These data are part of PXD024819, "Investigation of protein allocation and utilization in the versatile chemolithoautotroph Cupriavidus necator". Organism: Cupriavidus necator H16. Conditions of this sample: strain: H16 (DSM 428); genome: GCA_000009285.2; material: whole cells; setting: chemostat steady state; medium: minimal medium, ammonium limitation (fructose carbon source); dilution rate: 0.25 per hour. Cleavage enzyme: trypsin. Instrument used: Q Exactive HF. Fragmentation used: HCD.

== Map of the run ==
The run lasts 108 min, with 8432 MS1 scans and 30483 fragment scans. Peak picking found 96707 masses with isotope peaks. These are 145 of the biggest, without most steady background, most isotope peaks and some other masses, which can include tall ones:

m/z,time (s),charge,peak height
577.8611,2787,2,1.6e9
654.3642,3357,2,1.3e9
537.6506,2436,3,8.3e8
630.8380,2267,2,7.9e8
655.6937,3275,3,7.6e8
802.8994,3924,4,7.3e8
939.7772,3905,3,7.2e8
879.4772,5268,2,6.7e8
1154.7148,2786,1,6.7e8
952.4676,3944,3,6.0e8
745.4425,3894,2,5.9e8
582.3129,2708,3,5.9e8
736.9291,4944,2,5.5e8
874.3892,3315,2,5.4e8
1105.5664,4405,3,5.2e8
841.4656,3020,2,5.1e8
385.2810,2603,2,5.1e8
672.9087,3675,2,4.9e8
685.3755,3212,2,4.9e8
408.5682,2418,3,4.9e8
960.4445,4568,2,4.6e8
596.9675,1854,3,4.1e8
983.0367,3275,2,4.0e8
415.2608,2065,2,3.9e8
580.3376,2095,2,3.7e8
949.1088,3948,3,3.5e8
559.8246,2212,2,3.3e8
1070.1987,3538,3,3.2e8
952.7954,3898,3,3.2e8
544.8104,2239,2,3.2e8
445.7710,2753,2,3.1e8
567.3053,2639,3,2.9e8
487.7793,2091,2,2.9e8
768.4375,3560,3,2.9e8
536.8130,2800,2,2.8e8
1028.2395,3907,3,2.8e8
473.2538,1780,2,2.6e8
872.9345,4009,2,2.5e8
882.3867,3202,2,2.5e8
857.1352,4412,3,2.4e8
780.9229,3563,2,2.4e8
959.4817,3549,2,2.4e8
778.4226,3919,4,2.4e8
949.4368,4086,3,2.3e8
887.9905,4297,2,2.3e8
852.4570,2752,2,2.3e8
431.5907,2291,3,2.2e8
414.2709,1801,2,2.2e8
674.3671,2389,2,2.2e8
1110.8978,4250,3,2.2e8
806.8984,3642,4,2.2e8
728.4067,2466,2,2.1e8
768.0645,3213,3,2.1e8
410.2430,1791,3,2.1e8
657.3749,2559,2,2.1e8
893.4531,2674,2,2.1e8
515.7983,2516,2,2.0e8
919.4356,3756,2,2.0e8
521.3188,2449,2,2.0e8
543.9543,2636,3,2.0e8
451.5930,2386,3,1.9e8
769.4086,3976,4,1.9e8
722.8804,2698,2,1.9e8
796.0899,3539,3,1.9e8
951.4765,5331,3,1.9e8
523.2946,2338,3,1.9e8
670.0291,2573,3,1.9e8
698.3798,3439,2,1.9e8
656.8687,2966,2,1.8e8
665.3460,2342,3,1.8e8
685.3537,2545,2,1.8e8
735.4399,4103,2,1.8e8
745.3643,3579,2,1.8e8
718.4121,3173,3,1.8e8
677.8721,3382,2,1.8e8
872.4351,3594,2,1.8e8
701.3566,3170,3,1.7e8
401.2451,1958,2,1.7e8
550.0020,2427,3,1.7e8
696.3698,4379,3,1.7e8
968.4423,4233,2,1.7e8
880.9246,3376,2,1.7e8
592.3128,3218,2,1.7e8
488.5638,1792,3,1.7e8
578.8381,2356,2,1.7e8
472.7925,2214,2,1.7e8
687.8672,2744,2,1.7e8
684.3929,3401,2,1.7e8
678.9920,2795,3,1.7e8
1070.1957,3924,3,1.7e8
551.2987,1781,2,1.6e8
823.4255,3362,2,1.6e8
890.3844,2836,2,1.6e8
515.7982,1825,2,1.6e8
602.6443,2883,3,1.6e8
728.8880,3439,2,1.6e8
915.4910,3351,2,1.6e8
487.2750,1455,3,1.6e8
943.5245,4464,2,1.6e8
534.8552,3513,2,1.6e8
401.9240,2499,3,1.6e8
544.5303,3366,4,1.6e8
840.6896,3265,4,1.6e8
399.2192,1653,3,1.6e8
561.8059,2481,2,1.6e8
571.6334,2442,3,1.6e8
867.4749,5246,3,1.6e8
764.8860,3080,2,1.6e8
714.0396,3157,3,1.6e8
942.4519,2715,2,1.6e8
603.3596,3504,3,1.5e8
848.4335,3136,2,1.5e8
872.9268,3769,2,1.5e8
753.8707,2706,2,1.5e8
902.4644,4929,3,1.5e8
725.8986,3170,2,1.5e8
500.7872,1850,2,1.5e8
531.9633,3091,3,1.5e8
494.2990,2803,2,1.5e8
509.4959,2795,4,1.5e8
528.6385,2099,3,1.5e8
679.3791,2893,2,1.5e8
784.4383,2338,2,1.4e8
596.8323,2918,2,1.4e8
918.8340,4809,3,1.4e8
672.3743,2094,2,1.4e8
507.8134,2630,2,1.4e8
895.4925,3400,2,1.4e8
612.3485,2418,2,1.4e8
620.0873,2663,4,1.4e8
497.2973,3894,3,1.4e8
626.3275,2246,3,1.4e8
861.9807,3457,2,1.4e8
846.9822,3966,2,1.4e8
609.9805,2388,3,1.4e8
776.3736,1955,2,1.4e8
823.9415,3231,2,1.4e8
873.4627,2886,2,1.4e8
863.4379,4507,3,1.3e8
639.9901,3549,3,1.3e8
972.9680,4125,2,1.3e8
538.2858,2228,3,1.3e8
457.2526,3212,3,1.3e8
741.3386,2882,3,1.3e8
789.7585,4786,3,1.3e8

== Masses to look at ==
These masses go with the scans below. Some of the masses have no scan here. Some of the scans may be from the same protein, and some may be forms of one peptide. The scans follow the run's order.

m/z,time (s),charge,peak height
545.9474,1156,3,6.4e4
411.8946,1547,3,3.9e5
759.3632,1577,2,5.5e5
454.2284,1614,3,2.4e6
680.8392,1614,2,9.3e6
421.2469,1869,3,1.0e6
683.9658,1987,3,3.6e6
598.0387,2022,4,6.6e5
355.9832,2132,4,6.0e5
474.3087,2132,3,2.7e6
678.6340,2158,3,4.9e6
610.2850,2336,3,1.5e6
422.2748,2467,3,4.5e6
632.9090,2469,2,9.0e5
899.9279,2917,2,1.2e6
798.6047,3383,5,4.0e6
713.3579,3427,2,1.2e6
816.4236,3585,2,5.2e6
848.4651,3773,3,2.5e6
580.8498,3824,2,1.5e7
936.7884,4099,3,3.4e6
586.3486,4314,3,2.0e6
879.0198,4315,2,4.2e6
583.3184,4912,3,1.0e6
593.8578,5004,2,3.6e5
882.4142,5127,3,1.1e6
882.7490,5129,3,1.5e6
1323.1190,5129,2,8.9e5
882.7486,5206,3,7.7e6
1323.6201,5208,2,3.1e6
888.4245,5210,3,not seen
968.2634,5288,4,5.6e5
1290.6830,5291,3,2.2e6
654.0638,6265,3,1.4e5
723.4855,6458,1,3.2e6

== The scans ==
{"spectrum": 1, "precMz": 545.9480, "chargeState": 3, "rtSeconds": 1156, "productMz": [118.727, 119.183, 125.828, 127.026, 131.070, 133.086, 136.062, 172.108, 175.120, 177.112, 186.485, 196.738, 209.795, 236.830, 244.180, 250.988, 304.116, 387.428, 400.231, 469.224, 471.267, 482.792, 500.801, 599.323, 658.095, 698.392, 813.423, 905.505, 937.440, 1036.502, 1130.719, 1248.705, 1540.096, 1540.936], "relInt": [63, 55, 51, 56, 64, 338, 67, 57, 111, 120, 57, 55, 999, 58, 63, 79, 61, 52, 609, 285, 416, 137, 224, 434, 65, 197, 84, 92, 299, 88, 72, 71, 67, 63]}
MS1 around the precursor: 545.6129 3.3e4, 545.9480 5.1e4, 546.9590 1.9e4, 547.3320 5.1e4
Candidate: VPSHNVSTDVQAPQR picked at isotope +1
Certainty: strong
Runners-up: n/a
Annotation: y(3) = 400.231 | y(5) = 599.323 | y(4) = 471.267 | b(9) = 937.440 | b(9)++ = 469.224 | y(6) = 698.392 | y(1) = 175.120 | b(10) = 1036.502 | y(7) = 813.423 | int STD = 304.116

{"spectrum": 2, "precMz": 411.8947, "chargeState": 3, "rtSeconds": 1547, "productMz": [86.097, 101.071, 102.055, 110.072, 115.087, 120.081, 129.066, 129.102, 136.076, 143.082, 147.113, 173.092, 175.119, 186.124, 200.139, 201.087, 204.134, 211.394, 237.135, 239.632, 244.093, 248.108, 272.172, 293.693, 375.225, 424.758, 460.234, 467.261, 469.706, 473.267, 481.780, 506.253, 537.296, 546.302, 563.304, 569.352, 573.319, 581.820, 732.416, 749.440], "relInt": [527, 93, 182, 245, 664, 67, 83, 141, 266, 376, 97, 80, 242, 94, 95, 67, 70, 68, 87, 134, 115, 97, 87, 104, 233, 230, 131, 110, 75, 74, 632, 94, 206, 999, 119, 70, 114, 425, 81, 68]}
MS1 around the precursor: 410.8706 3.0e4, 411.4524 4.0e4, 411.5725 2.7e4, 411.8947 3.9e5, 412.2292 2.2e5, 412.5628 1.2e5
Candidate: AAENVYAAIRR
Certainty: very strong
Runners-up: n/a
Annotation: y(9)++ = 546.302 | a(2) = 115.087 | y(8)++ = 481.780 | immonium L/I = 86.097 | y(10)++ = 581.820 | b(2) = 143.082 | immonium Y = 136.076 | y(1) = 175.119 | y(6)++ = 375.225 | y(7)++ = 424.758 | y(9)-H2O++ = 537.296 | immonium E = 102.055 | int EN = 244.093 | y(5)++ = 293.693 | y(6)-NH3 = 732.416 | int AE-CO = 173.092 | y(8)-NH3++ = 473.267 | y(5)-NH3 = 569.352 | y(6) = 749.440 | int AE = 201.087

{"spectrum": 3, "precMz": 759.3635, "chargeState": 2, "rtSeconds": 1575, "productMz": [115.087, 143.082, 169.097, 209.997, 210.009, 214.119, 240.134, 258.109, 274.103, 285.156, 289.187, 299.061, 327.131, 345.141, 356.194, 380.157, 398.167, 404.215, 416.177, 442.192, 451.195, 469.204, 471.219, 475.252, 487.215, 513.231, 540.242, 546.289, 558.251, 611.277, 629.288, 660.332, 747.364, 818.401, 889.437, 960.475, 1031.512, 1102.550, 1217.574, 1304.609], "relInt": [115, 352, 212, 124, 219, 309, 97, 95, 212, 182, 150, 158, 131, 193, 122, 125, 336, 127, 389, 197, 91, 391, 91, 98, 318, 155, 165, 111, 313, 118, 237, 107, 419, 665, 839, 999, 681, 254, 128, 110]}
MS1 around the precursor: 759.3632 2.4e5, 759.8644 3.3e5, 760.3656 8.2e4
Candidate: AAASDAAAAASNAADAAK
Certainty: very strong
Runners-up: n/a
Annotation: y(11) = 960.475 | y(10) = 889.437 | y(12) = 1031.512 | y(9) = 818.401 | y(8) = 747.364 | b(6)-H2O = 469.204 | b(5) = 416.177 | b(2) = 143.082 | b(5)-H2O = 398.167 | b(6) = 487.215 | b(7) = 558.251 | b(3) = 214.119 | y(13) = 1102.550 | b(8) = 629.288 | int ASD = 274.103 | int AASD = 345.141 | int AAAA = 285.156 | b(7)-H2O = 540.242 | y(3) = 289.187 | y(14) = 1217.574 | y(4) = 404.215 | b(8)-H2O = 611.277 | a(2) = 115.087 | y(6) = 546.289 | y(15) = 1304.609 | y(7) = 660.332 | y(5) = 475.252 | int DAA = 258.109

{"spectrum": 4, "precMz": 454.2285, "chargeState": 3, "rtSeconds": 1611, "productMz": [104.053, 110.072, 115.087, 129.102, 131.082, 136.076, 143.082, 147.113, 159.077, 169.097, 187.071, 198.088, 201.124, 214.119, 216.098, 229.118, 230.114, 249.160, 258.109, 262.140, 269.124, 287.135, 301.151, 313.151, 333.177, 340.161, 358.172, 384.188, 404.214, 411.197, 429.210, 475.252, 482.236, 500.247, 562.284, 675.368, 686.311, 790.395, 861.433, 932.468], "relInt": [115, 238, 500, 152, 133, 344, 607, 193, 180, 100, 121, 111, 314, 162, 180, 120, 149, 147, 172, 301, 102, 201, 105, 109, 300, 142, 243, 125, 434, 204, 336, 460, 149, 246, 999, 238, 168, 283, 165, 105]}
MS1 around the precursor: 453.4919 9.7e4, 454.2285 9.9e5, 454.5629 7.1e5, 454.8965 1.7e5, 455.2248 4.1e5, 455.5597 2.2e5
Candidate: AAASGAAADLSAAADK
Certainty: very strong
Runners-up: n/a
Annotation: y(6) = 562.284 | b(2) = 143.082 | a(2) = 115.087 | y(5) = 475.252 | y(4) = 404.214 | b(6) = 429.210 | int LS = 201.124 | y(2) = 262.140 | y(3) = 333.177 | y(8) = 790.395 | b(7) = 500.247 | b(5) = 358.172 | y(7) = 675.368 | b(6)-H2O = 411.197 | int AASG = 287.135 | y(1) = 147.113 | int ASG = 216.098 | int AS = 159.077 | int AAD = 258.109 | b(9) = 686.311 | y(9) = 861.433 | b(3) = 214.119 | y(1)-H2O = 129.102 | int AAS = 230.114 | b(7)-H2O = 482.236 | b(5)-H2O = 340.161 | int AS-CO = 131.082 | int AD = 187.071 | int DL = 229.118 | int ASG-H2O = 198.088 | b(4) = 301.151 | y(10) = 932.468

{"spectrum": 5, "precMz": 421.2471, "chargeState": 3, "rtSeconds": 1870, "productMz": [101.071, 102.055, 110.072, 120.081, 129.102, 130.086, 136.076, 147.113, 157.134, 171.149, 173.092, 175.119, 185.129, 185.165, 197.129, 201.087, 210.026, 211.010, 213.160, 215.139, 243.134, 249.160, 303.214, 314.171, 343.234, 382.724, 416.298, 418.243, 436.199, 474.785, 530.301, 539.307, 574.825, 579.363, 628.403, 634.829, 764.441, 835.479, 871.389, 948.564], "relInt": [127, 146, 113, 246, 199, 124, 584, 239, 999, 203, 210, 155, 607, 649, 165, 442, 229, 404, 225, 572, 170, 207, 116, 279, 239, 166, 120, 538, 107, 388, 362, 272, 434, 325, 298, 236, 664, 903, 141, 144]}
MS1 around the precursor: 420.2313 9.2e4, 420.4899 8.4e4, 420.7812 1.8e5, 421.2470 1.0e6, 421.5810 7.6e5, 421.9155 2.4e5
Candidate: LAEIAGQYLRK
Certainty: weak
Runners-up: IAEIAGQYLRK (weak)
I/L variants: identical fragment masses.
Annotation under the best match: a(2) = 157.134 | y(7) = 835.479 | y(6) = 764.441 | b(2) = 185.129 | immonium Y = 136.076 | int EI-CO = 215.139 | y(7)++ = 418.243 | int AE = 201.087 | y(10)++ = 574.825 | y(8)++ = 474.785 | y(9)-H2O++ = 530.301 | y(4) = 579.363 | b(3) = 314.171 | y(9)++ = 539.307 | y(1) = 147.113 | int AE-CO = 173.092 | y(1)-H2O = 129.102 | int EI = 243.134 | y(6)++ = 382.724 | immonium E = 102.055 | y(8) = 948.564 | immonium Q = 101.071 | y(1)-NH3 = 130.086 | y(3) = 416.298 | y(2) = 303.214

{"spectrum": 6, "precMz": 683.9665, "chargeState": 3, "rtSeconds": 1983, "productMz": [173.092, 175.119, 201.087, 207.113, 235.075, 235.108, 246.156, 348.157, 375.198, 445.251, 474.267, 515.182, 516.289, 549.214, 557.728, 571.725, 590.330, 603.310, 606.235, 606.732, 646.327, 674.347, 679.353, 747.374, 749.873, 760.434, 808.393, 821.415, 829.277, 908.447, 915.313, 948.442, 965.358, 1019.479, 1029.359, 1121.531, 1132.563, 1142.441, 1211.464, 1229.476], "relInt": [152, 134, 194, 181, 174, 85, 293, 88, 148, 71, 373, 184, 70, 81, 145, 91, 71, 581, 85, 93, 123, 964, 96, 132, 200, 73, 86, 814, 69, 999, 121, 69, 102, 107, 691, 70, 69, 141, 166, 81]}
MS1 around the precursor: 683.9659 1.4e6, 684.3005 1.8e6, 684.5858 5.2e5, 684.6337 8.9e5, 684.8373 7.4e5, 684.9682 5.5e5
Candidate: AEM[Oxidation]GEHDENISFAEVEAR
Certainty: very strong
Runners-up: n/a
Annotation: y(8) = 908.447 | y(6) = 674.347 | y(7) = 821.415 | b(9) = 1029.359 | y(5) = 603.310 | y(4) = 474.267 | y(2) = 246.156 | b(2) = 201.087 | b(9)++ = 515.182 | int SF-CO = 207.113 | b(11)-H2O = 1211.464 | a(2) = 173.092 | y(3) = 375.198 | b(10) = 1142.441 | y(1) = 175.119 | b(8) = 915.313 | b(9)-CH4SO = 965.358 | b(11)-NH3++ = 606.732 | b(10)++ = 571.725 | int FAE = 348.157 | int SF = 235.108 | b(11)-H2O++ = 606.235 | b(11) = 1229.476

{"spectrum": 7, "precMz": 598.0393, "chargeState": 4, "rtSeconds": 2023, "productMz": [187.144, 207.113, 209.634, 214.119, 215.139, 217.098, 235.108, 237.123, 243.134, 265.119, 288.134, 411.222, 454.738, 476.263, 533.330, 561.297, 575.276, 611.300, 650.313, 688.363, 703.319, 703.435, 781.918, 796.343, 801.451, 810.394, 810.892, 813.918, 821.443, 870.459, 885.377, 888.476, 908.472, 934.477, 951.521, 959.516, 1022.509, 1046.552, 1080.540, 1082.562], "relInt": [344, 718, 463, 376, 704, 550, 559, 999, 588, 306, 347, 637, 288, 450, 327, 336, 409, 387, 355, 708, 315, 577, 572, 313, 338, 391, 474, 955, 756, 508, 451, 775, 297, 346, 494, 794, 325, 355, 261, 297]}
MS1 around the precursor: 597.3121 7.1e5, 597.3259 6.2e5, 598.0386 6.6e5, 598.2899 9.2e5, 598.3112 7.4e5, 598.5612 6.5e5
Candidate: ESEHAELC[Carbamidomethyl]AQLVNSPLNAHNR
Certainty: strong
Runners-up: n/a
Annotation: y(7) = 821.443 | y(7)++ = 411.222 | y(5) = 611.300 | y(10)++ = 561.297 | y(9) = 1022.509 | b(7) = 796.343 | y(8) = 908.472 | y(8)++ = 454.738

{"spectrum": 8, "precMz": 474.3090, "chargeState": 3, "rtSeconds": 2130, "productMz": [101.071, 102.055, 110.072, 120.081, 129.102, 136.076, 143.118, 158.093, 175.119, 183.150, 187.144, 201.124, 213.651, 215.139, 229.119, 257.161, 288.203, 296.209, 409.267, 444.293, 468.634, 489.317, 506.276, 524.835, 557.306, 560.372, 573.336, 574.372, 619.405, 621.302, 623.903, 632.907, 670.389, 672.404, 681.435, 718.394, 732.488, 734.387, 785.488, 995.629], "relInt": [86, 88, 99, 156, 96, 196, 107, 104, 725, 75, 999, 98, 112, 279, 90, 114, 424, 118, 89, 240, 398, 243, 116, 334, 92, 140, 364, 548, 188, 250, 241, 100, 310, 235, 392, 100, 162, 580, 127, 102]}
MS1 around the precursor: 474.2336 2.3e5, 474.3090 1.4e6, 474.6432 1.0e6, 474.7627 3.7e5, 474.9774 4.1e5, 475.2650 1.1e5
Candidate: RLRPILVEAVVR
Certainty: very strong
Runners-up: n/a
Annotation: y(1) = 175.119 | b(10)++ = 574.372 | precursor-NH3+++ = 468.634 | y(5) = 573.336 | b(9)++ = 524.835 | b(8)++ = 489.317 | b(11)++ = 623.903 | y(4) = 444.293 | y(6) = 672.404 | b(5)-NH3 = 619.405 | b(6)-NH3 = 732.488 | y(7) = 785.488 | y(2)-NH3 = 257.161 | b(3)++ = 213.651 | y(1)-NH3 = 158.093 | y(9) = 995.629 | y(11)++ = 632.907 | int VE-CO = 201.124 | int VE = 229.119 | b(3)-NH3 = 409.267 | immonium E = 102.055

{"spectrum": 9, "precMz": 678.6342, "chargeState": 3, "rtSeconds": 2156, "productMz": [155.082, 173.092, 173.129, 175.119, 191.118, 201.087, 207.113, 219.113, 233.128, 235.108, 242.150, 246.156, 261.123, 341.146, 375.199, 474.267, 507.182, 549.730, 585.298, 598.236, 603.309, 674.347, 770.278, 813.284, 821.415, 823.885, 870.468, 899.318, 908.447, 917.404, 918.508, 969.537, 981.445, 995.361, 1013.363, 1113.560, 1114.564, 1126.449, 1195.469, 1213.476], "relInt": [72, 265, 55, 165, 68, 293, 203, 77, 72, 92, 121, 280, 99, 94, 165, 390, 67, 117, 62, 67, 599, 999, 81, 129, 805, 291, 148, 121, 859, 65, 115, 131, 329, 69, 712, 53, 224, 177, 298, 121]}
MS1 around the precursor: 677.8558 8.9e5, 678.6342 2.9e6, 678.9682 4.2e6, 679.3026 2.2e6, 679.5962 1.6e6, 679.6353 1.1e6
Compared with scan 6, this peptide measures about 16.00 Da lighter. Shared peaks include scan 6's y(1), y(2), y(3), y(4), y(5), y(6), y(7) and y(8). Shifted by that mass, divided by the ion's charge: scan 6's b(8) to 899.318, b(9) to 1013.363, b(9)++ to 507.182, b(10) to 1126.449, b(11) to 1213.476.
Candidate: AEMGEHDENISFAEVEAR
Certainty: very strong
Runners-up: n/a
Annotation: y(6) = 674.347 | y(8) = 908.447 | y(7) = 821.415 | b(9) = 1013.363 | y(5) = 603.309 | y(4) = 474.267 | b(11)-H2O = 1195.469 | b(2) = 201.087 | y(2) = 246.156 | a(2) = 173.092 | int SF-CO = 207.113 | b(10) = 1126.449 | y(1) = 175.119 | y(3) = 375.199 | b(11) = 1213.476 | b(8) = 899.318 | int SF = 235.108 | b(7) = 770.278 | int FA = 219.113 | b(9)-H2O = 995.361 | int FA-CO = 191.118 | b(11)-H2O++ = 598.236 | b(9)++ = 507.182 | y(16)++ = 917.404 | y(5)-H2O = 585.298

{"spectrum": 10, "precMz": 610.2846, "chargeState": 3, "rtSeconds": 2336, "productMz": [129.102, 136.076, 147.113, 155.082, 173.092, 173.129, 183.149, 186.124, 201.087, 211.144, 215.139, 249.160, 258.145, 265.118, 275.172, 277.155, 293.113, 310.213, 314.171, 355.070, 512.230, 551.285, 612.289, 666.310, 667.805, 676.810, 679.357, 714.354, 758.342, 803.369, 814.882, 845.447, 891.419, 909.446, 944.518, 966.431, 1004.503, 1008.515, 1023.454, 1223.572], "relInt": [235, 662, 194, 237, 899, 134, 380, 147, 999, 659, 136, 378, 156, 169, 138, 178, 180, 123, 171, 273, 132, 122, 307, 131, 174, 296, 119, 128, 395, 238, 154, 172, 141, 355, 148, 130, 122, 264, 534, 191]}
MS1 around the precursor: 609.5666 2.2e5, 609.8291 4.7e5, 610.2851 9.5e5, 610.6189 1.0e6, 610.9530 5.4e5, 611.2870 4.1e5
Candidate: AELYESIGYHDFEQK
Certainty: very strong
Runners-up: n/a
Annotation: b(2) = 201.087 | a(2) = 173.092 | immonium Y = 136.076 | y(8) = 1023.454 | y(12)++ = 758.342 | int LY-CO = 249.160 | y(10)++ = 612.289 | y(11)++ = 676.810 | y(6) = 803.369 | y(1)-H2O = 129.102 | y(1) = 147.113 | y(10) = 1223.572 | int YE = 293.113 | int LY = 277.155 | y(11)-H2O++ = 667.805 | b(3) = 314.171 | int YE-CO = 265.118 | y(2)-NH3 = 258.145 | y(13)++ = 814.882 | y(2) = 275.172 | y(8)++ = 512.230 | y(5) = 666.310 | y(7) = 966.431 | y(4) = 551.285

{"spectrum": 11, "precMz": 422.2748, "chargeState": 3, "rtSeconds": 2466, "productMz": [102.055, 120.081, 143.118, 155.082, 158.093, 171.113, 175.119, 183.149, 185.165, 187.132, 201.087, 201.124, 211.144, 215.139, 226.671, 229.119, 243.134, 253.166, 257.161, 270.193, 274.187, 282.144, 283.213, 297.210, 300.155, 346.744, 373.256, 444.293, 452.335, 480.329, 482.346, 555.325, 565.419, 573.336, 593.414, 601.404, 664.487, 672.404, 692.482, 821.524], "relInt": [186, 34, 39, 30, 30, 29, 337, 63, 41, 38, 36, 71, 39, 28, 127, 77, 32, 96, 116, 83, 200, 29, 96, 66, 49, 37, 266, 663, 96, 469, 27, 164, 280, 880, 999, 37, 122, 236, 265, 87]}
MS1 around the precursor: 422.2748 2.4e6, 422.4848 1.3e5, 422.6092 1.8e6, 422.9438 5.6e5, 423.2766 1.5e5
Against scan 8, this peptide measures about 156.10 Da lighter. The peaks in common include that scan's y(1), y(4), y(5) and y(6).
Candidate: LRPILVEAVVR
Certainty: very strong
Runners-up: n/a
Annotation: b(5) = 593.414 | y(5) = 573.336 | y(4) = 444.293 | b(4) = 480.329 | y(1) = 175.119 | a(5) = 565.419 | y(3) = 373.256 | b(6) = 692.482 | y(6) = 672.404 | y(2) = 274.187 | immonium E = 102.055 | y(5)-H2O = 555.325 | a(6) = 664.487 | y(2)-NH3 = 257.161 | a(4) = 452.335 | b(2)-NH3 = 253.166 | b(7) = 821.524 | b(2) = 270.193 | int VE = 229.119 | int VE-CO = 201.124 | b(5)++ = 297.210 | int PI-CO = 183.149 | int VEA = 300.155 | int PI = 211.144 | int AV-CO = 143.118 | y(3)++ = 187.132 | b(6)++ = 346.744 | int EA = 201.087 | y(1)-NH3 = 158.093 | int AV = 171.113 | int VEA-H2O = 282.144

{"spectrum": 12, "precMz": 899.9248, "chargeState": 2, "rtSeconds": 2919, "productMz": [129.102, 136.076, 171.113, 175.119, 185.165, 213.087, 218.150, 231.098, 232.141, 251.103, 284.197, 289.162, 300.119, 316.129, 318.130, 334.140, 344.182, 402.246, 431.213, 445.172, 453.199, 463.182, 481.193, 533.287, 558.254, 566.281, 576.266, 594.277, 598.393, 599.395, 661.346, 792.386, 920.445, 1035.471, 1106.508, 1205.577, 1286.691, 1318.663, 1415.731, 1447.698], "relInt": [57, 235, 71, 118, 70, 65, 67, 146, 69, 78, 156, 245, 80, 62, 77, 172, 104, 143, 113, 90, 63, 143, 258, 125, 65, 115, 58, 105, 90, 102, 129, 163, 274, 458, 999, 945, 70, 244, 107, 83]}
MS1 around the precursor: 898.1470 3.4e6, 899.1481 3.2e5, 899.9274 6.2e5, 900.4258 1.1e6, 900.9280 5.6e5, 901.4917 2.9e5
Candidate: YSTEIVADQMQMLGGR
Certainty: very strong
Runners-up: n/a
Annotation: y(10) = 1106.508 | y(11) = 1205.577 | y(9) = 1035.471 | y(8) = 920.445 | b(4) = 481.193 | y(3) = 289.162 | y(12) = 1318.663 | immonium Y = 136.076 | b(3)-H2O = 334.140 | y(7) = 792.386 | int IVA = 284.197 | int TE = 231.098 | b(4)-H2O = 463.182 | y(4) = 402.246 | y(6) = 661.346 | y(5) = 533.287 | y(1) = 175.119 | a(5) = 566.281 | int STEI = 431.213 | b(5) = 594.277 | int TEI = 344.182 | y(13) = 1447.698 | int STE-H2O = 300.119 | b(2) = 251.103 | int STE = 318.130 | int VA = 171.113 | y(2) = 232.141 | int TE-H2O = 213.087 | a(4) = 453.199 | b(5)-H2O = 576.266

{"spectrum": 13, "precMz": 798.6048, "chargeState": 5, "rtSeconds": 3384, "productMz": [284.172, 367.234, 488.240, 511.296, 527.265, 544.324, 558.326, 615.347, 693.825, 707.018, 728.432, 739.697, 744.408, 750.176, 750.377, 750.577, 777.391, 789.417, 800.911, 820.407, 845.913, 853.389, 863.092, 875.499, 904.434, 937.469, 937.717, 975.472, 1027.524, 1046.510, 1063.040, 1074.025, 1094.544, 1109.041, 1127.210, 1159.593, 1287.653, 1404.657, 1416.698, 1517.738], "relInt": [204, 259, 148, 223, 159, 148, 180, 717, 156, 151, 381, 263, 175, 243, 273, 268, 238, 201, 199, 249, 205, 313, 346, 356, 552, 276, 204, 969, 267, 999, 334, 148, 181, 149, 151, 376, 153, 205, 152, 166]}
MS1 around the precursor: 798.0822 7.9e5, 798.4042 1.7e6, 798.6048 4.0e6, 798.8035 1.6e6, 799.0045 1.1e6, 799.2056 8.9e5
Candidate: AGIPAVVC[Carbamidomethyl]GPGDIQQAHKPDEFVALEQLAAC[Carbamidomethyl]EAFLHK picked at isotope +2
Certainty: strong
Runners-up: n/a
Annotation: y(9) = 1046.510 | y(8) = 975.472 | y(7) = 904.434 | y(10) = 1159.593 | int PAVV = 367.234 | y(2) = 284.172 | y(14)++ = 800.911 | y(6) = 744.408 | b(16)-NH3 = 1517.738 | int PAVVC[Carbamidomethyl] = 527.265 | y(11) = 1287.653 | y(12) = 1416.698 | y(30)+++ = 1127.210 | y(8)++ = 488.240 | y(4) = 544.324

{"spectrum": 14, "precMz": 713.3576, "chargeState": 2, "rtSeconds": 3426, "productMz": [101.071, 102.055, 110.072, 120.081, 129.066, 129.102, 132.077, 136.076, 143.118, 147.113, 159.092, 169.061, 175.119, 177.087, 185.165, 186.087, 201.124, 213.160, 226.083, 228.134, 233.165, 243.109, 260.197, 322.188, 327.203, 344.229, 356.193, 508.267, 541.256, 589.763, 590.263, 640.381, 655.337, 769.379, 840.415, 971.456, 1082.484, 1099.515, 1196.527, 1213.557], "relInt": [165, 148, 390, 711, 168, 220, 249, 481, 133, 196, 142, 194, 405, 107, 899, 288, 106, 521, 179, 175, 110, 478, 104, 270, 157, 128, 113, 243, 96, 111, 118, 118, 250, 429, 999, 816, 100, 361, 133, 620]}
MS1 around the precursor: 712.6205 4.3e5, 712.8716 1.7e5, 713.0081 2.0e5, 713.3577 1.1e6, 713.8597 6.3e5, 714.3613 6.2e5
Candidate: VLNQMANFWFR
Certainty: very strong
Runners-up: n/a
Annotation: y(6) = 840.415 | a(2) = 185.165 | y(7) = 971.456 | immonium F = 120.081 | y(9) = 1213.557 | b(2) = 213.160 | int NQ = 243.109 | y(5) = 769.379 | y(1) = 175.119 | y(8) = 1099.515 | int AN = 186.087 | y(2) = 322.188 | y(4) = 655.337 | y(3) = 508.267 | int LN = 228.134 | immonium Q = 101.071 | b(3) = 327.203 | immonium W = 159.092 | y(9)-NH3 = 1196.527 | int LNQ = 356.193 | y(8)-NH3 = 1082.484

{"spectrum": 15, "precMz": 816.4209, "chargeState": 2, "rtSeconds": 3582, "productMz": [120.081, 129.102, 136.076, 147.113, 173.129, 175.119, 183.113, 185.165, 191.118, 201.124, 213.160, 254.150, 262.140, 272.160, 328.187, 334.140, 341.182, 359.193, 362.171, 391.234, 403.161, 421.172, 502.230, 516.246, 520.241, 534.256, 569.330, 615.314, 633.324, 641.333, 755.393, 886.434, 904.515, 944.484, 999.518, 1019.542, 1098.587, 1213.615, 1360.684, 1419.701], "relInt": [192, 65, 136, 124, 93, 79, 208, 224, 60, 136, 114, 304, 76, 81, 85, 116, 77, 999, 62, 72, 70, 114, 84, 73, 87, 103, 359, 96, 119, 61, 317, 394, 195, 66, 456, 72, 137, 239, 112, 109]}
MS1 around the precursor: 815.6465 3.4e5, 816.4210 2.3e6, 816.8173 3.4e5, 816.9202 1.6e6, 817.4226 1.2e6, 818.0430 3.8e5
Candidate: LSAFDVIMGEPIPDK
Certainty: very strong
Runners-up: n/a
Annotation: y(3) = 359.193 | y(9) = 999.518 | y(8) = 886.434 | y(5) = 569.330 | y(7) = 755.393 | b(3)-H2O = 254.150 | y(11) = 1213.615 | int VI-CO = 185.165 | b(2)-H2O = 183.113 | immonium F = 120.081 | y(10) = 1098.587 | b(2) = 201.124 | y(1) = 147.113 | b(6) = 633.324 | int AFD = 334.140 | int SAFD = 421.172 | int VI = 213.160 | y(12) = 1360.684 | b(5) = 534.256 | b(6)-H2O = 615.314 | a(2) = 173.129 | int DVI = 328.187 | b(3) = 272.160 | y(3)-H2O = 341.182 | y(2) = 262.140 | b(5)-H2O = 516.246 | y(1)-H2O = 129.102 | int FDV = 362.171

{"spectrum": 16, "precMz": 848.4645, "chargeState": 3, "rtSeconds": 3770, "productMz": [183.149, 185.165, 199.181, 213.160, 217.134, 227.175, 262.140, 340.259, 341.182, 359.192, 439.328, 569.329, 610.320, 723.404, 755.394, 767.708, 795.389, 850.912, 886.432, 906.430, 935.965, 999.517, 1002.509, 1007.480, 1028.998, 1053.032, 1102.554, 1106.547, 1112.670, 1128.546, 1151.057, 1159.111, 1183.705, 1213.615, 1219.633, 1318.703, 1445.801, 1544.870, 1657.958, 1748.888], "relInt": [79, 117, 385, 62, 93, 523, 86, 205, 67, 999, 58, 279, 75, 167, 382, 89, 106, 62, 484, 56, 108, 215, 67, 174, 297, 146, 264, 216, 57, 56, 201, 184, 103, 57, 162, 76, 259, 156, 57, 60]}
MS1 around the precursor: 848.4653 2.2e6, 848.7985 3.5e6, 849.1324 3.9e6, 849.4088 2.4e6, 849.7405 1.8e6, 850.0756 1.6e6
Compared with scan 15, this peptide measures about 911.54 Da heavier. Shared peaks include scan 15's y(2), y(3), y(5), y(7), y(8), y(9) and y(11). Shifted by that mass: scan 15's b(2) to 1112.670 (b(10) here), b(3) to 1183.705 (b(11) here), b(5) to 1445.801 (b(13) here), b(6) to 1544.870 (b(14) here).
Candidate: LLIVTTDRLSAFDVIMGEPIPDK
Certainty: very strong
Runners-up: n/a
Annotation: y(3) = 359.192 | b(2) = 227.175 | y(8) = 886.432 | a(2) = 199.181 | y(7) = 755.394 | y(5) = 569.329 | b(13) = 1445.801 | y(9) = 999.517 | b(3) = 340.259 | y(21)++ = 1159.111 | b(13)++ = 723.404 | b(14) = 1544.870 | y(19)++ = 1053.032 | int IV-CO = 185.165 | b(11) = 1183.705 | y(2) = 262.140 | y(18)++ = 1002.509 | y(3)-H2O = 341.182 | int IV = 213.160 | b(4) = 439.328 | b(15) = 1657.958 | b(10) = 1112.670 | y(11) = 1213.615

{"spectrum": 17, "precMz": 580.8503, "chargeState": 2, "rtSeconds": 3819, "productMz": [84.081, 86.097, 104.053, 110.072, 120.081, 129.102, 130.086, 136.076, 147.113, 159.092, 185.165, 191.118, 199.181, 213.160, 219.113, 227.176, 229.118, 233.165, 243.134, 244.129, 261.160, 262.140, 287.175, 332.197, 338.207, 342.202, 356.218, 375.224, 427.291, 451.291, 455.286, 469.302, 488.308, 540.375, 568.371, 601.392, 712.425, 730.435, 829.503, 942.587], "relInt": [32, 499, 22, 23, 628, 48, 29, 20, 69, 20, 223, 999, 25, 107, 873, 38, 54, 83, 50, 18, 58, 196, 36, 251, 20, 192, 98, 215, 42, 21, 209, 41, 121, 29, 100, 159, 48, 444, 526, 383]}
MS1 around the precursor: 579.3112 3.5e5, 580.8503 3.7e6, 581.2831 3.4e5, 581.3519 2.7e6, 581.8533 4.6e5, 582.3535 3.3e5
Candidate: AFLVELLIDK
Certainty: very strong
Runners-up: n/a
Annotation: a(2) = 191.118 | b(2) = 219.113 | immonium F = 120.081 | y(7) = 829.503 | immonium L/I = 86.097 | y(6) = 730.435 | y(8) = 942.587 | b(3) = 332.197 | int LV-CO = 185.165 | y(3) = 375.224 | int LVEL = 455.286 | y(2) = 262.140 | int LVE = 342.202 | y(5) = 601.392 | y(4) = 488.308 | int LV = 213.160 | int ELL = 356.218 | int FL-CO = 233.165 | y(1) = 147.113 | int FL = 261.160 | int VE = 229.118 | int EL = 243.134 | y(1)-H2O = 129.102 | y(6)-H2O = 712.425 | int ELLI = 469.302 | int LL = 227.176 | immonium K-NH3 = 84.081 | y(1)-NH3 = 130.086 | int LL-CO = 199.181 | int ELL-H2O = 338.207 | y(2)-H2O = 244.129

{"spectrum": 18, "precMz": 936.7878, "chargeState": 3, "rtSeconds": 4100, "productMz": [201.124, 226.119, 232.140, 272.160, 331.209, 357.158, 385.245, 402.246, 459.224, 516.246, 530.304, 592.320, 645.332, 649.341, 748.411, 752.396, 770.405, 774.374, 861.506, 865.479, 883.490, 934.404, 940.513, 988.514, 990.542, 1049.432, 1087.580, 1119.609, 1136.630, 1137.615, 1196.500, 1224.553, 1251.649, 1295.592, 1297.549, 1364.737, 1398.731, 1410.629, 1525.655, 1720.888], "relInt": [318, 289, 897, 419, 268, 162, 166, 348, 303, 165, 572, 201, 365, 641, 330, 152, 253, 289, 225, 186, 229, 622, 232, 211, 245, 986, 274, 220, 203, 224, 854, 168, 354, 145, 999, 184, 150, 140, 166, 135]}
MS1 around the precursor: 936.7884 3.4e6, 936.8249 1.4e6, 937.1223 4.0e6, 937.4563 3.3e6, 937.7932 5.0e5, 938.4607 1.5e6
Candidate: SLALQQELGPVFDITFDC[Carbamidomethyl]EDGAAVGR
Certainty: very strong
Runners-up: n/a
Annotation: y(12) = 1297.549 | y(10) = 1049.432 | y(2) = 232.140 | y(11) = 1196.500 | y(9) = 934.404 | y(6) = 530.304 | b(3) = 272.160 | y(7) = 645.332 | y(4) = 402.246 | b(2) = 201.124 | int PVFD = 459.224 | y(8) = 774.374 | y(3) = 331.209 | b(7) = 770.405 | b(9) = 940.513 | b(8) = 883.490 | b(11)-NH3 = 1119.609 | b(11) = 1136.630 | b(8)-H2O = 865.479 | b(4) = 385.245 | y(14) = 1525.655 | b(7)-H2O = 752.396 | b(13) = 1398.731 | y(13) = 1410.629

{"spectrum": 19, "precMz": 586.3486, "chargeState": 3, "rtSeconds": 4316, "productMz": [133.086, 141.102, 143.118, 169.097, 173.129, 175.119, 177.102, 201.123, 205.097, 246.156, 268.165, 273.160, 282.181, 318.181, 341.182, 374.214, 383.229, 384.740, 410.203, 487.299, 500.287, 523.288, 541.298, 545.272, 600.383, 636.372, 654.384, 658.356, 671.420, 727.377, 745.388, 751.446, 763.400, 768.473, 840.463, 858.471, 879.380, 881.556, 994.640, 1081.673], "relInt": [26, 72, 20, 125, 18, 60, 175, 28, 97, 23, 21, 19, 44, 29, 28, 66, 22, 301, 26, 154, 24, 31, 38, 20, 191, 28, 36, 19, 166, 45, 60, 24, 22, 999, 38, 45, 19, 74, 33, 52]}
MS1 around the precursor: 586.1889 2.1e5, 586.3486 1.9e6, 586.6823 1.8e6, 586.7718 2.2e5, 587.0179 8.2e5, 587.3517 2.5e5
Candidate: GFIGTSLSLLPAILQAR
Certainty: very strong
Runners-up: n/a
Annotation: y(7) = 768.473 | y(7)++ = 384.740 | y(5) = 600.383 | a(2) = 177.102 | y(6) = 671.420 | y(4) = 487.299 | int PA = 169.097 | b(2) = 205.097 | y(8) = 881.556 | int PA-CO = 141.102 | y(3) = 374.214 | y(1) = 175.119 | b(8)-H2O = 745.388 | y(10) = 1081.673 | b(9)-H2O = 858.471 | int LPA = 282.181 | y(9) = 994.640 | b(3) = 318.181 | int SL = 201.123 | y(7)-NH3 = 751.446 | y(2) = 246.156 | b(8) = 763.400 | b(6)-H2O = 545.272 | b(7)-H2O = 658.356 | int SL-CO = 173.129

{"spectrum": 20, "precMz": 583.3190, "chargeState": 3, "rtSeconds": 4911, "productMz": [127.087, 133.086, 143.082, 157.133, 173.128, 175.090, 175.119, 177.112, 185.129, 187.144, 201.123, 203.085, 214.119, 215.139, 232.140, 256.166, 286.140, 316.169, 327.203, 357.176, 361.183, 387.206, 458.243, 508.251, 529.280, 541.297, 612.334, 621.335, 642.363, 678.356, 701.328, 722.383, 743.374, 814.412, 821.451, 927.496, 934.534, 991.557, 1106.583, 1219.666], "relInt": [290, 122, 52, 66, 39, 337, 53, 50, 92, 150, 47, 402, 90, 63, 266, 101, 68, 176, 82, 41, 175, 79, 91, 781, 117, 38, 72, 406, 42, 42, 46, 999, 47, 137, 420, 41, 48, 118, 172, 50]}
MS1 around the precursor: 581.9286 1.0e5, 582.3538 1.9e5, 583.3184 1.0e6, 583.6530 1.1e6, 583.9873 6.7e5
Candidate: AMLAAALDGLVTLFEGR
Certainty: very strong
Runners-up: n/a
Annotation: y(6) = 722.383 | y(4) = 508.251 | y(7) = 821.451 | y(5) = 621.335 | b(2) = 203.085 | a(2) = 175.090 | y(2) = 232.140 | b(3) = 316.169 | y(3) = 361.183 | y(10) = 1106.583 | int TL-CO = 187.144 | b(9) = 814.412 | y(9) = 991.557 | b(6) = 529.280 | int LAA = 256.166 | int LA = 185.129 | b(5) = 458.243 | int AAA = 214.119 | int LAAA = 327.203 | b(4) = 387.206 | int LDG = 286.140 | int LA-CO = 157.133 | int TL = 215.139 | y(1) = 175.119 | int AA = 143.082 | y(11) = 1219.666 | y(8) = 934.534 | int VT = 201.123 | b(7) = 642.363 | b(10) = 927.496 | int ALDG = 357.176 | int VT-CO = 173.128

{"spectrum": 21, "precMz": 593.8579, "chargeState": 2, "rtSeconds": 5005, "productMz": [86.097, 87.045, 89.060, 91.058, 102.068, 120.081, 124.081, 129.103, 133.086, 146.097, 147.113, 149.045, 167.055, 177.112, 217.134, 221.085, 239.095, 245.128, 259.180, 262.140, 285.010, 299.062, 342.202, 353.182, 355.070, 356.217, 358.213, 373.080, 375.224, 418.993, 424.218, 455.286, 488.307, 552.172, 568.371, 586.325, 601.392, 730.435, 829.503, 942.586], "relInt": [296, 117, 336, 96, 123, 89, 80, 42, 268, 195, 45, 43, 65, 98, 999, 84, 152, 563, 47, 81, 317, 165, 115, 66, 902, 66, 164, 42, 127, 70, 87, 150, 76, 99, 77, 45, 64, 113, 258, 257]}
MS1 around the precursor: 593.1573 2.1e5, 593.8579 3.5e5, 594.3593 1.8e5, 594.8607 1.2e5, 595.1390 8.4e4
Compared with scan 17, the neutral mass is about 26.02 Da heavier. Recurring here: scan 17's y(1), y(2), y(3), y(4), y(5), y(6), y(7) and y(8). Shifted by that mass: scan 17's b(2) to 245.128, b(3) to 358.213.
Candidate: [Delta:H(2)C(2)]-AFLVELLIDK
Certainty: strong
Runners-up: n/a
Annotation: a(2) = 217.134 | b(2) = 245.128 | immonium L/I = 86.097 | y(7) = 829.503 | y(8) = 942.586 | b(3) = 358.213 | int LVEL = 455.286 | y(3) = 375.224 | int LVE = 342.202 | y(6) = 730.435 | immonium F = 120.081 | y(2) = 262.140 | y(4) = 488.307 | int ELL = 356.217 | y(5) = 601.392 | b(5) = 586.325 | y(1) = 147.113 | y(1)-H2O = 129.103

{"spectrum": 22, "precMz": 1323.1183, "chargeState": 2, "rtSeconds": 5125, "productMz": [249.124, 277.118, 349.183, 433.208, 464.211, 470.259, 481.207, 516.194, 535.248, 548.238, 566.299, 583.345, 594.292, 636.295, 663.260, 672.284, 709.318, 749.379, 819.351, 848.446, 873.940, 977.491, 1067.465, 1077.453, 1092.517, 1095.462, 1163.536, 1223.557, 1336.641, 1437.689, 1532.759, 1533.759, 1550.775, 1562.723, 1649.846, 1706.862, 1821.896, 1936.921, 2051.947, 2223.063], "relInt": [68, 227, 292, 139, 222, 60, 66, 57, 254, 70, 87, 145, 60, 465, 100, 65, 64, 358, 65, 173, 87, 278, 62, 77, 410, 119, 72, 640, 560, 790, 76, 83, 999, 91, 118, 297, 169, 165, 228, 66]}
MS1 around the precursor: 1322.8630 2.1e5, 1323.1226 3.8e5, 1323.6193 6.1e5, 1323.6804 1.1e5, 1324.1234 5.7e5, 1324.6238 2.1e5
Candidate: FEFGLDDN[Deamidated]GVLTLMDEVLTADSSR
Certainty: very strong
Runners-up: n/a
Annotation: y(14) = 1550.775 | y(13) = 1437.689 | y(11) = 1223.557 | y(12) = 1336.641 | y(6) = 636.295 | y(10) = 1092.517 | y(7) = 749.379 | y(16) = 1706.862 | y(3) = 349.183 | y(9) = 977.491 | y(5) = 535.248 | y(19) = 2051.947 | b(2) = 277.118 | y(4) = 464.211 | y(8) = 848.446 | y(17) = 1821.896 | y(18) = 1936.921 | int FGLD = 433.208 | b(10) = 1095.462 | y(15) = 1649.846 | a(5) = 566.299 | y(14)-NH3 = 1533.759 | b(10)-H2O = 1077.453 | y(14)-H2O = 1532.759 | a(2) = 249.124 | b(4) = 481.207 | b(6) = 709.318 | a(10) = 1067.465 | b(5) = 594.292

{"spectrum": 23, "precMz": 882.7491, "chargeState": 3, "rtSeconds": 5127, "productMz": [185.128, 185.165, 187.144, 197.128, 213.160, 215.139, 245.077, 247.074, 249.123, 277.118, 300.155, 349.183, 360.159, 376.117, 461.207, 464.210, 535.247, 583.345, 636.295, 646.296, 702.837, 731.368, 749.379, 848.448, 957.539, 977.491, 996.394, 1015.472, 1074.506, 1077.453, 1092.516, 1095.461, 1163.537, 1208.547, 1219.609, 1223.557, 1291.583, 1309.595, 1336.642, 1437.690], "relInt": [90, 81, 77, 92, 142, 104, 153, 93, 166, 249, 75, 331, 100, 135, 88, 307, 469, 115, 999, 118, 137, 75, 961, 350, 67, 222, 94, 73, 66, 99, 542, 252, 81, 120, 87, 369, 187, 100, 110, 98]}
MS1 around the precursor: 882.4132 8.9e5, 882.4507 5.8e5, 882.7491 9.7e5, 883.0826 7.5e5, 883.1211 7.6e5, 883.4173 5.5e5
Candidate: FEFGLDDN[Deamidated]GVLTLMDEVLTADSSR picked at isotope +1
Certainty: strong
Runners-up: n/a
Annotation: y(6) = 636.295 | y(7) = 749.379 | y(10) = 1092.516 | y(5) = 535.247 | y(11) = 1223.557 | y(8) = 848.448 | y(3) = 349.183 | y(4) = 464.210 | b(10) = 1095.461 | b(2) = 277.118 | y(9) = 977.491 | b(12)-H2O = 1291.583 | a(2) = 249.123 | int DE = 245.077 | int VL = 213.160 | int MDE = 376.117 | b(11) = 1208.547 | y(12) = 1336.642 | int LT = 215.139 | int LMD = 360.159 | b(12) = 1309.595 | b(10)-H2O = 1077.453 | y(13) = 1437.690 | b(9) = 996.394 | int MD = 247.074 | int LT-H2O = 197.128 | int TLMD = 461.207 | int VL-CO = 185.165 | int LT-CO = 187.144 | y(7)-H2O = 731.368 | y(10)-H2O = 1074.506

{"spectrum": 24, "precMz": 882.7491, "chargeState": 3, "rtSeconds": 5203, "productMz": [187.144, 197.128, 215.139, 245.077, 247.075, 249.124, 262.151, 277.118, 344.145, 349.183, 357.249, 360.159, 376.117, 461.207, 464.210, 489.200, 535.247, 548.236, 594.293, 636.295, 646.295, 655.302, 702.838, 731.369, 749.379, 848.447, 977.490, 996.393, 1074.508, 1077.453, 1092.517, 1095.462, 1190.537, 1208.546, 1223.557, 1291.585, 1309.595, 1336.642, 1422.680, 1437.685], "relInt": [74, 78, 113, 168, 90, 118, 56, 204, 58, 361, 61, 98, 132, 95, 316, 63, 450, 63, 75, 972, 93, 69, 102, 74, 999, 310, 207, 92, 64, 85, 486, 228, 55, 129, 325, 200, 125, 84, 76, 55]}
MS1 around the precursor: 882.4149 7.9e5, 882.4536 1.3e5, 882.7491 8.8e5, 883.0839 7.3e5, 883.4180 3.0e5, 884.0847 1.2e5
Candidate: FEFGLDDN[Deamidated]GVLTLMDEVLTADSSR picked at isotope +1
Certainty: strong
Runners-up: n/a
Annotation: y(7) = 749.379 | y(6) = 636.295 | y(10) = 1092.517 | y(5) = 535.247 | y(3) = 349.183 | y(11) = 1223.557 | y(4) = 464.210 | y(8) = 848.447 | b(10) = 1095.462 | y(9) = 977.490 | b(2) = 277.118 | b(12)-H2O = 1291.585 | int DE = 245.077 | int MDE = 376.117 | b(11) = 1208.546 | b(12) = 1309.595 | a(2) = 249.124 | int LT = 215.139 | int LMD = 360.159 | int TLMD = 461.207 | b(9) = 996.393 | int MD = 247.075 | b(10)-H2O = 1077.453 | y(12) = 1336.642 | int LT-H2O = 197.128 | b(13) = 1422.680 | b(5) = 594.293 | int LT-CO = 187.144 | y(7)-H2O = 731.369 | y(10)-H2O = 1074.508 | int LMDE = 489.200 | int LDD = 344.145 | y(2) = 262.151 | b(11)-H2O = 1190.537 | y(13) = 1437.685

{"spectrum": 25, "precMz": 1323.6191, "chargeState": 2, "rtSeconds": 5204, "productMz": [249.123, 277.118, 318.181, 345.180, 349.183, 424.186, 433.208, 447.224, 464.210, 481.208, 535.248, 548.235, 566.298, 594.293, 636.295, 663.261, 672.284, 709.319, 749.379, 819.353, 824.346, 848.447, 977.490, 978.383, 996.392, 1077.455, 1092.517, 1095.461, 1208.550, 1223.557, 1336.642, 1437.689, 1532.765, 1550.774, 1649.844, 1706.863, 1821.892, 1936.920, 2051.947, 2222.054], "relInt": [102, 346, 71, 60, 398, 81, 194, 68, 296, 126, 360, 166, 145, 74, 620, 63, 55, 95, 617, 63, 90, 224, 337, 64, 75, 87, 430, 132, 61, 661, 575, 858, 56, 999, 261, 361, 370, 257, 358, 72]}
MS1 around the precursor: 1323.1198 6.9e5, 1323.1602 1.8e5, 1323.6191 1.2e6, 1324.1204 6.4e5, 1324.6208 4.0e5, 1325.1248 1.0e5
Candidate: FEFGLDDN[Deamidated]GVLTLMDEVLTADSSR picked at isotope +1
Certainty: strong
Runners-up: n/a
Annotation: y(14) = 1550.774 | y(13) = 1437.689 | y(11) = 1223.557 | y(6) = 636.295 | y(7) = 749.379 | y(12) = 1336.642 | y(10) = 1092.517 | y(3) = 349.183 | y(17) = 1821.892 | y(16) = 1706.863 | y(5) = 535.248 | y(19) = 2051.947 | b(2) = 277.118 | y(9) = 977.490 | y(4) = 464.210 | y(15) = 1649.844 | y(18) = 1936.920 | y(8) = 848.447 | int FGLD = 433.208 | a(5) = 566.298 | b(10) = 1095.461 | b(4) = 481.208 | a(2) = 249.123 | b(6) = 709.319 | b(7) = 824.346 | b(10)-H2O = 1077.455 | b(3) = 424.186 | b(9) = 996.392 | b(5) = 594.293 | y(21) = 2222.054 | int FGL = 318.181 | int EFGL = 447.224 | b(9)-H2O = 978.383 | b(11) = 1208.550 | y(14)-H2O = 1532.765

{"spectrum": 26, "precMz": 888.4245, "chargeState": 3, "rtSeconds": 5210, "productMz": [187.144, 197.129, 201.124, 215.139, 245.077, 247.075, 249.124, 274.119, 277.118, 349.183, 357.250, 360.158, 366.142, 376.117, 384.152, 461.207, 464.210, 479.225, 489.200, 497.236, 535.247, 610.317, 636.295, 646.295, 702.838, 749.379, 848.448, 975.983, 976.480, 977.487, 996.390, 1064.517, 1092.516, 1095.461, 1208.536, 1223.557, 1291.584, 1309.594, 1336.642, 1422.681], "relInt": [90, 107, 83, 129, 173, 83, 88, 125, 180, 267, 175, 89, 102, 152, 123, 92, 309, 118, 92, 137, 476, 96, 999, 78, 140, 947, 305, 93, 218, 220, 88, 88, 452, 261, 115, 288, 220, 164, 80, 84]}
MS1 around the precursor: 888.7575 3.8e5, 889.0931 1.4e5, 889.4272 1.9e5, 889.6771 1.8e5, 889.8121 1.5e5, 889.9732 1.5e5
Candidate: FEFGLDDN[Deamidated]GVLTLM[Oxidation]DEVLTADSSR picked at isotope +2
Certainty: strong
Runners-up: n/a
Annotation: y(6) = 636.295 | y(7) = 749.379 | y(5) = 535.247 | y(10) = 1092.516 | y(4) = 464.210 | y(8) = 848.448 | y(3) = 349.183 | b(10) = 1095.461 | y(9) = 977.487 | b(12)-H2O = 1291.584 | b(2) = 277.118 | int DE = 245.077 | b(12) = 1309.594 | int LT = 215.139 | int LT-H2O = 197.129 | int LT-CO = 187.144 | a(2) = 249.124 | b(9) = 996.390 | b(13) = 1422.681

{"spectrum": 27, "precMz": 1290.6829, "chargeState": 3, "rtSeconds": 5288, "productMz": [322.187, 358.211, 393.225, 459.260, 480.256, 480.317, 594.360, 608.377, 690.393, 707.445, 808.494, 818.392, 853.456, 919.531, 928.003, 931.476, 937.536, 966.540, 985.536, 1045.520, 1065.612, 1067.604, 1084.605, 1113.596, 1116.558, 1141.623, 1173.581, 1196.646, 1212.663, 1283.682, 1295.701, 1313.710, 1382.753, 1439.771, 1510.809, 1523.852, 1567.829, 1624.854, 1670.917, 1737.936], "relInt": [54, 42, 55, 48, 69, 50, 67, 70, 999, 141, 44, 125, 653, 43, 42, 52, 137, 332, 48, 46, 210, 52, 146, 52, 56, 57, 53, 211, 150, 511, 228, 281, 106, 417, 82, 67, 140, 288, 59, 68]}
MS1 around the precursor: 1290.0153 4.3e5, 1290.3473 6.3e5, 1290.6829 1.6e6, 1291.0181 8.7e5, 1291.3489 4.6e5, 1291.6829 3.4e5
Candidate: VPVLANITEFGATPLFTTEELGGAGVSMVLYPLSAFR picked at isotope +2
Certainty: very strong
Runners-up: n/a
Annotation: y(6) = 690.393 | y(7) = 853.456 | y(11) = 1283.682 | y(13) = 1439.771 | y(8) = 966.540 | y(16) = 1624.854 | b(13) = 1313.710 | b(13)-H2O = 1295.701 | y(10) = 1196.646 | y(9) = 1065.612 | b(12) = 1212.663 | b(10) = 1084.605 | b(7) = 707.445 | y(15) = 1567.829 | b(9) = 937.536 | y(12) = 1382.753 | y(14) = 1510.809 | int PVLANI = 608.377 | y(4) = 480.256 | y(17) = 1737.936 | b(6) = 594.360 | b(15) = 1523.852 | b(16) = 1670.917 | b(11) = 1141.623 | y(3) = 393.225 | y(2) = 322.187 | b(5) = 480.317 | int TPLF = 459.260 | b(8) = 808.494 | b(9)-H2O = 919.531 | int PLF = 358.211

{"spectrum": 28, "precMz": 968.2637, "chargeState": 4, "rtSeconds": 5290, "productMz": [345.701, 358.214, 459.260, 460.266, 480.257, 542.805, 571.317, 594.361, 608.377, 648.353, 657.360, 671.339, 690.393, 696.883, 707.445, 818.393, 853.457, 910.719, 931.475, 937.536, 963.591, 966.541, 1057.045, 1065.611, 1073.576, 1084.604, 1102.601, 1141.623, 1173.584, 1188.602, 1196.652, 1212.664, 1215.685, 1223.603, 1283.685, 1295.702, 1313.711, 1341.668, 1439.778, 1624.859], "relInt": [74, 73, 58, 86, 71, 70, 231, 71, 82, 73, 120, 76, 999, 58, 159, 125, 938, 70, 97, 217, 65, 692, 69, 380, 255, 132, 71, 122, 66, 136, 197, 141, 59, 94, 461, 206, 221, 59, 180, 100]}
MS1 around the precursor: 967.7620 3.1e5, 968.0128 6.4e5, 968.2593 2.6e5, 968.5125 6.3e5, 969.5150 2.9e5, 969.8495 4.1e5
Candidate: VPVLANITEFGATPLFTTEELGGAGVSMVLYPLSAFR picked at isotope +2
Certainty: strong
Runners-up: n/a
Annotation: y(6) = 690.393 | y(7) = 853.457 | y(8) = 966.541 | y(11) = 1283.685 | y(9) = 1065.611 | b(13) = 1313.711 | b(9) = 937.536 | b(13)-H2O = 1295.702 | y(10) = 1196.652 | y(13) = 1439.778 | b(7) = 707.445 | b(12) = 1212.664 | b(10) = 1084.604 | b(11) = 1141.623 | y(16) = 1624.859 | int PVLANI = 608.377 | y(6)++ = 345.701 | int PLF = 358.214 | b(6) = 594.361 | y(4) = 480.257 | int TPLF = 459.260

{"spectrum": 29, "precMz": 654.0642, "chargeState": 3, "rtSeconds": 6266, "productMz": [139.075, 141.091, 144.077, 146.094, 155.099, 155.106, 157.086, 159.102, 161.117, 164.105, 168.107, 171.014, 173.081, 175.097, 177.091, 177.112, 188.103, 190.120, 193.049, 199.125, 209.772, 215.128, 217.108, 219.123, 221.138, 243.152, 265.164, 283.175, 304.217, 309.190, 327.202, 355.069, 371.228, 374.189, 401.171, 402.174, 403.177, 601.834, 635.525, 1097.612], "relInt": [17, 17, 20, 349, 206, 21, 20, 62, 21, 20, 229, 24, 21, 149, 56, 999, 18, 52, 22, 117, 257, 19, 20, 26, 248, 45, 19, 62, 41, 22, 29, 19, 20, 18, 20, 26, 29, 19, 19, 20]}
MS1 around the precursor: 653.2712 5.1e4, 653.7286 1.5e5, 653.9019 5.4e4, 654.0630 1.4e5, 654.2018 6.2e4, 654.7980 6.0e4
Candidate: not identified

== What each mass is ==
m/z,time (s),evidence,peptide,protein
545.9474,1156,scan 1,VPSHNVSTDVQAPQR picked at isotope +1,citE1
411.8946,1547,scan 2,AAENVYAAIRR,prpB
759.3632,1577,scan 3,AAASDAAAAASNAADAAK,LIPOPROTEIN (Q0K6G1)
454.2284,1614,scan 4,AAASGAAADLSAAADK,LIPOPROTEIN (Q0K6G1)
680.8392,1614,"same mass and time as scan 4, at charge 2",AAASGAAADLSAAADK,LIPOPROTEIN (Q0K6G1)
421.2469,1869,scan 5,LAEIAGQYLRK (I or L uncertain),ssb
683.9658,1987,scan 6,AEM[Oxidation]GEHDENISFAEVEAR,purC
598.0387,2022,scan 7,ESEHAELC[Carbamidomethyl]AQLVNSPLNAHNR,citE1
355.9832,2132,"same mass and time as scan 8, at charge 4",RLRPILVEAVVR,purC
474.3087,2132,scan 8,RLRPILVEAVVR,purC
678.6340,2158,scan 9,AEMGEHDENISFAEVEAR,purC
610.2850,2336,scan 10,AELYESIGYHDFEQK,prpB
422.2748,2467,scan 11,LRPILVEAVVR,purC
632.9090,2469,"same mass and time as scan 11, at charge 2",LRPILVEAVVR,purC
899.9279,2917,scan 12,YSTEIVADQMQMLGGR,ssb
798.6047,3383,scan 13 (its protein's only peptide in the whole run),AGIPAVVC[Carbamidomethyl]GPGDIQQAHKPDEFVALEQLAAC[Carbamidomethyl]EAFLHK picked at isotope +2,argE1 (rests on one peptide)
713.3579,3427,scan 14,VLNQMANFWFR,purC
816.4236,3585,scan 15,LSAFDVIMGEPIPDK,purC
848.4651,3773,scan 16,LLIVTTDRLSAFDVIMGEPIPDK,purC
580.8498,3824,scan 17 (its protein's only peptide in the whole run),AFLVELLIDK,Uncharacterized protein (Q0K3N5) (rests on one peptide)
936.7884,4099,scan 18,SLALQQELGPVFDITFDC[Carbamidomethyl]EDGAAVGR,citE1
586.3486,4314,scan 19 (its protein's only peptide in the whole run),GFIGTSLSLLPAILQAR,argE1 (rests on one peptide)
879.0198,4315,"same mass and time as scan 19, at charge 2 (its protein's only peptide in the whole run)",GFIGTSLSLLPAILQAR,argE1 (rests on one peptide)
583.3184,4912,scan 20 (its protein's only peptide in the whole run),AMLAAALDGLVTLFEGR,stbB2 (rests on one peptide)
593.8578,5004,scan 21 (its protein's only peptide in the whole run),[Delta:H(2)C(2)]-AFLVELLIDK,Uncharacterized protein (Q0K3N5) (rests on one peptide)
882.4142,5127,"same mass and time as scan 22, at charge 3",FEFGLDDN[Deamidated]GVLTLMDEVLTADSSR,purC
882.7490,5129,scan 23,FEFGLDDN[Deamidated]GVLTLMDEVLTADSSR picked at isotope +1,purC
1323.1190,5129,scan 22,FEFGLDDN[Deamidated]GVLTLMDEVLTADSSR,purC
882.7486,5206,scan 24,FEFGLDDN[Deamidated]GVLTLMDEVLTADSSR picked at isotope +1,purC
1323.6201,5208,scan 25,FEFGLDDN[Deamidated]GVLTLMDEVLTADSSR picked at isotope +1,purC
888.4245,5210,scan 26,FEFGLDDN[Deamidated]GVLTLM[Oxidation]DEVLTADSSR picked at isotope +2,purC
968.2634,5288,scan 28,VPVLANITEFGATPLFTTEELGGAGVSMVLYPLSAFR picked at isotope +2,prpB
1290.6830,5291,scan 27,VPVLANITEFGATPLFTTEELGGAGVSMVLYPLSAFR picked at isotope +2,prpB
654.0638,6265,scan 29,unknown,-
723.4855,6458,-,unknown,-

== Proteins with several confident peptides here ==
- Scans 1, 7 and 18: 3 peptides of Citrate lyase beta subunit (citE1, Q0K8F4). These scans cover residues 33-79 and 216-230 of its 326 residues.
- Scans 2, 10, 27 and 28: 3 peptides of 2-methylisocitrate lyase (prpB, Q0KAG5). These scans cover residues 211-247, 252-262 and 277-291 of its 302 residues.
- Scans 3 and 4: 2 peptides of LIPOPROTEIN (H16_A3341, Q0K6G1). These scans cover residues 43-76 of its 109 residues.
- Scans 5 and 12: 2 peptides of Single-stranded DNA-binding protein (ssb, P59927). These scans cover residues 62-72 and 96-111 of its 188 residues.
- Scans 6, 8, 9, 11, 14, 15, 16, 22, 23, 24, 25 and 26: 7 peptides of Phosphoribosylaminoimidazole-succinocarboxamide synthase (purC, Q0KE53). These scans cover residues 32-54, 57-67, 103-114, 157-174 and 210-233 of its 302 residues.
- Scans 13 and 19: 2 peptides of Acetylornithine deacetylase (argE1, Q0KBN2). These scans cover residues 125-141 and 360-396 of its 404 residues.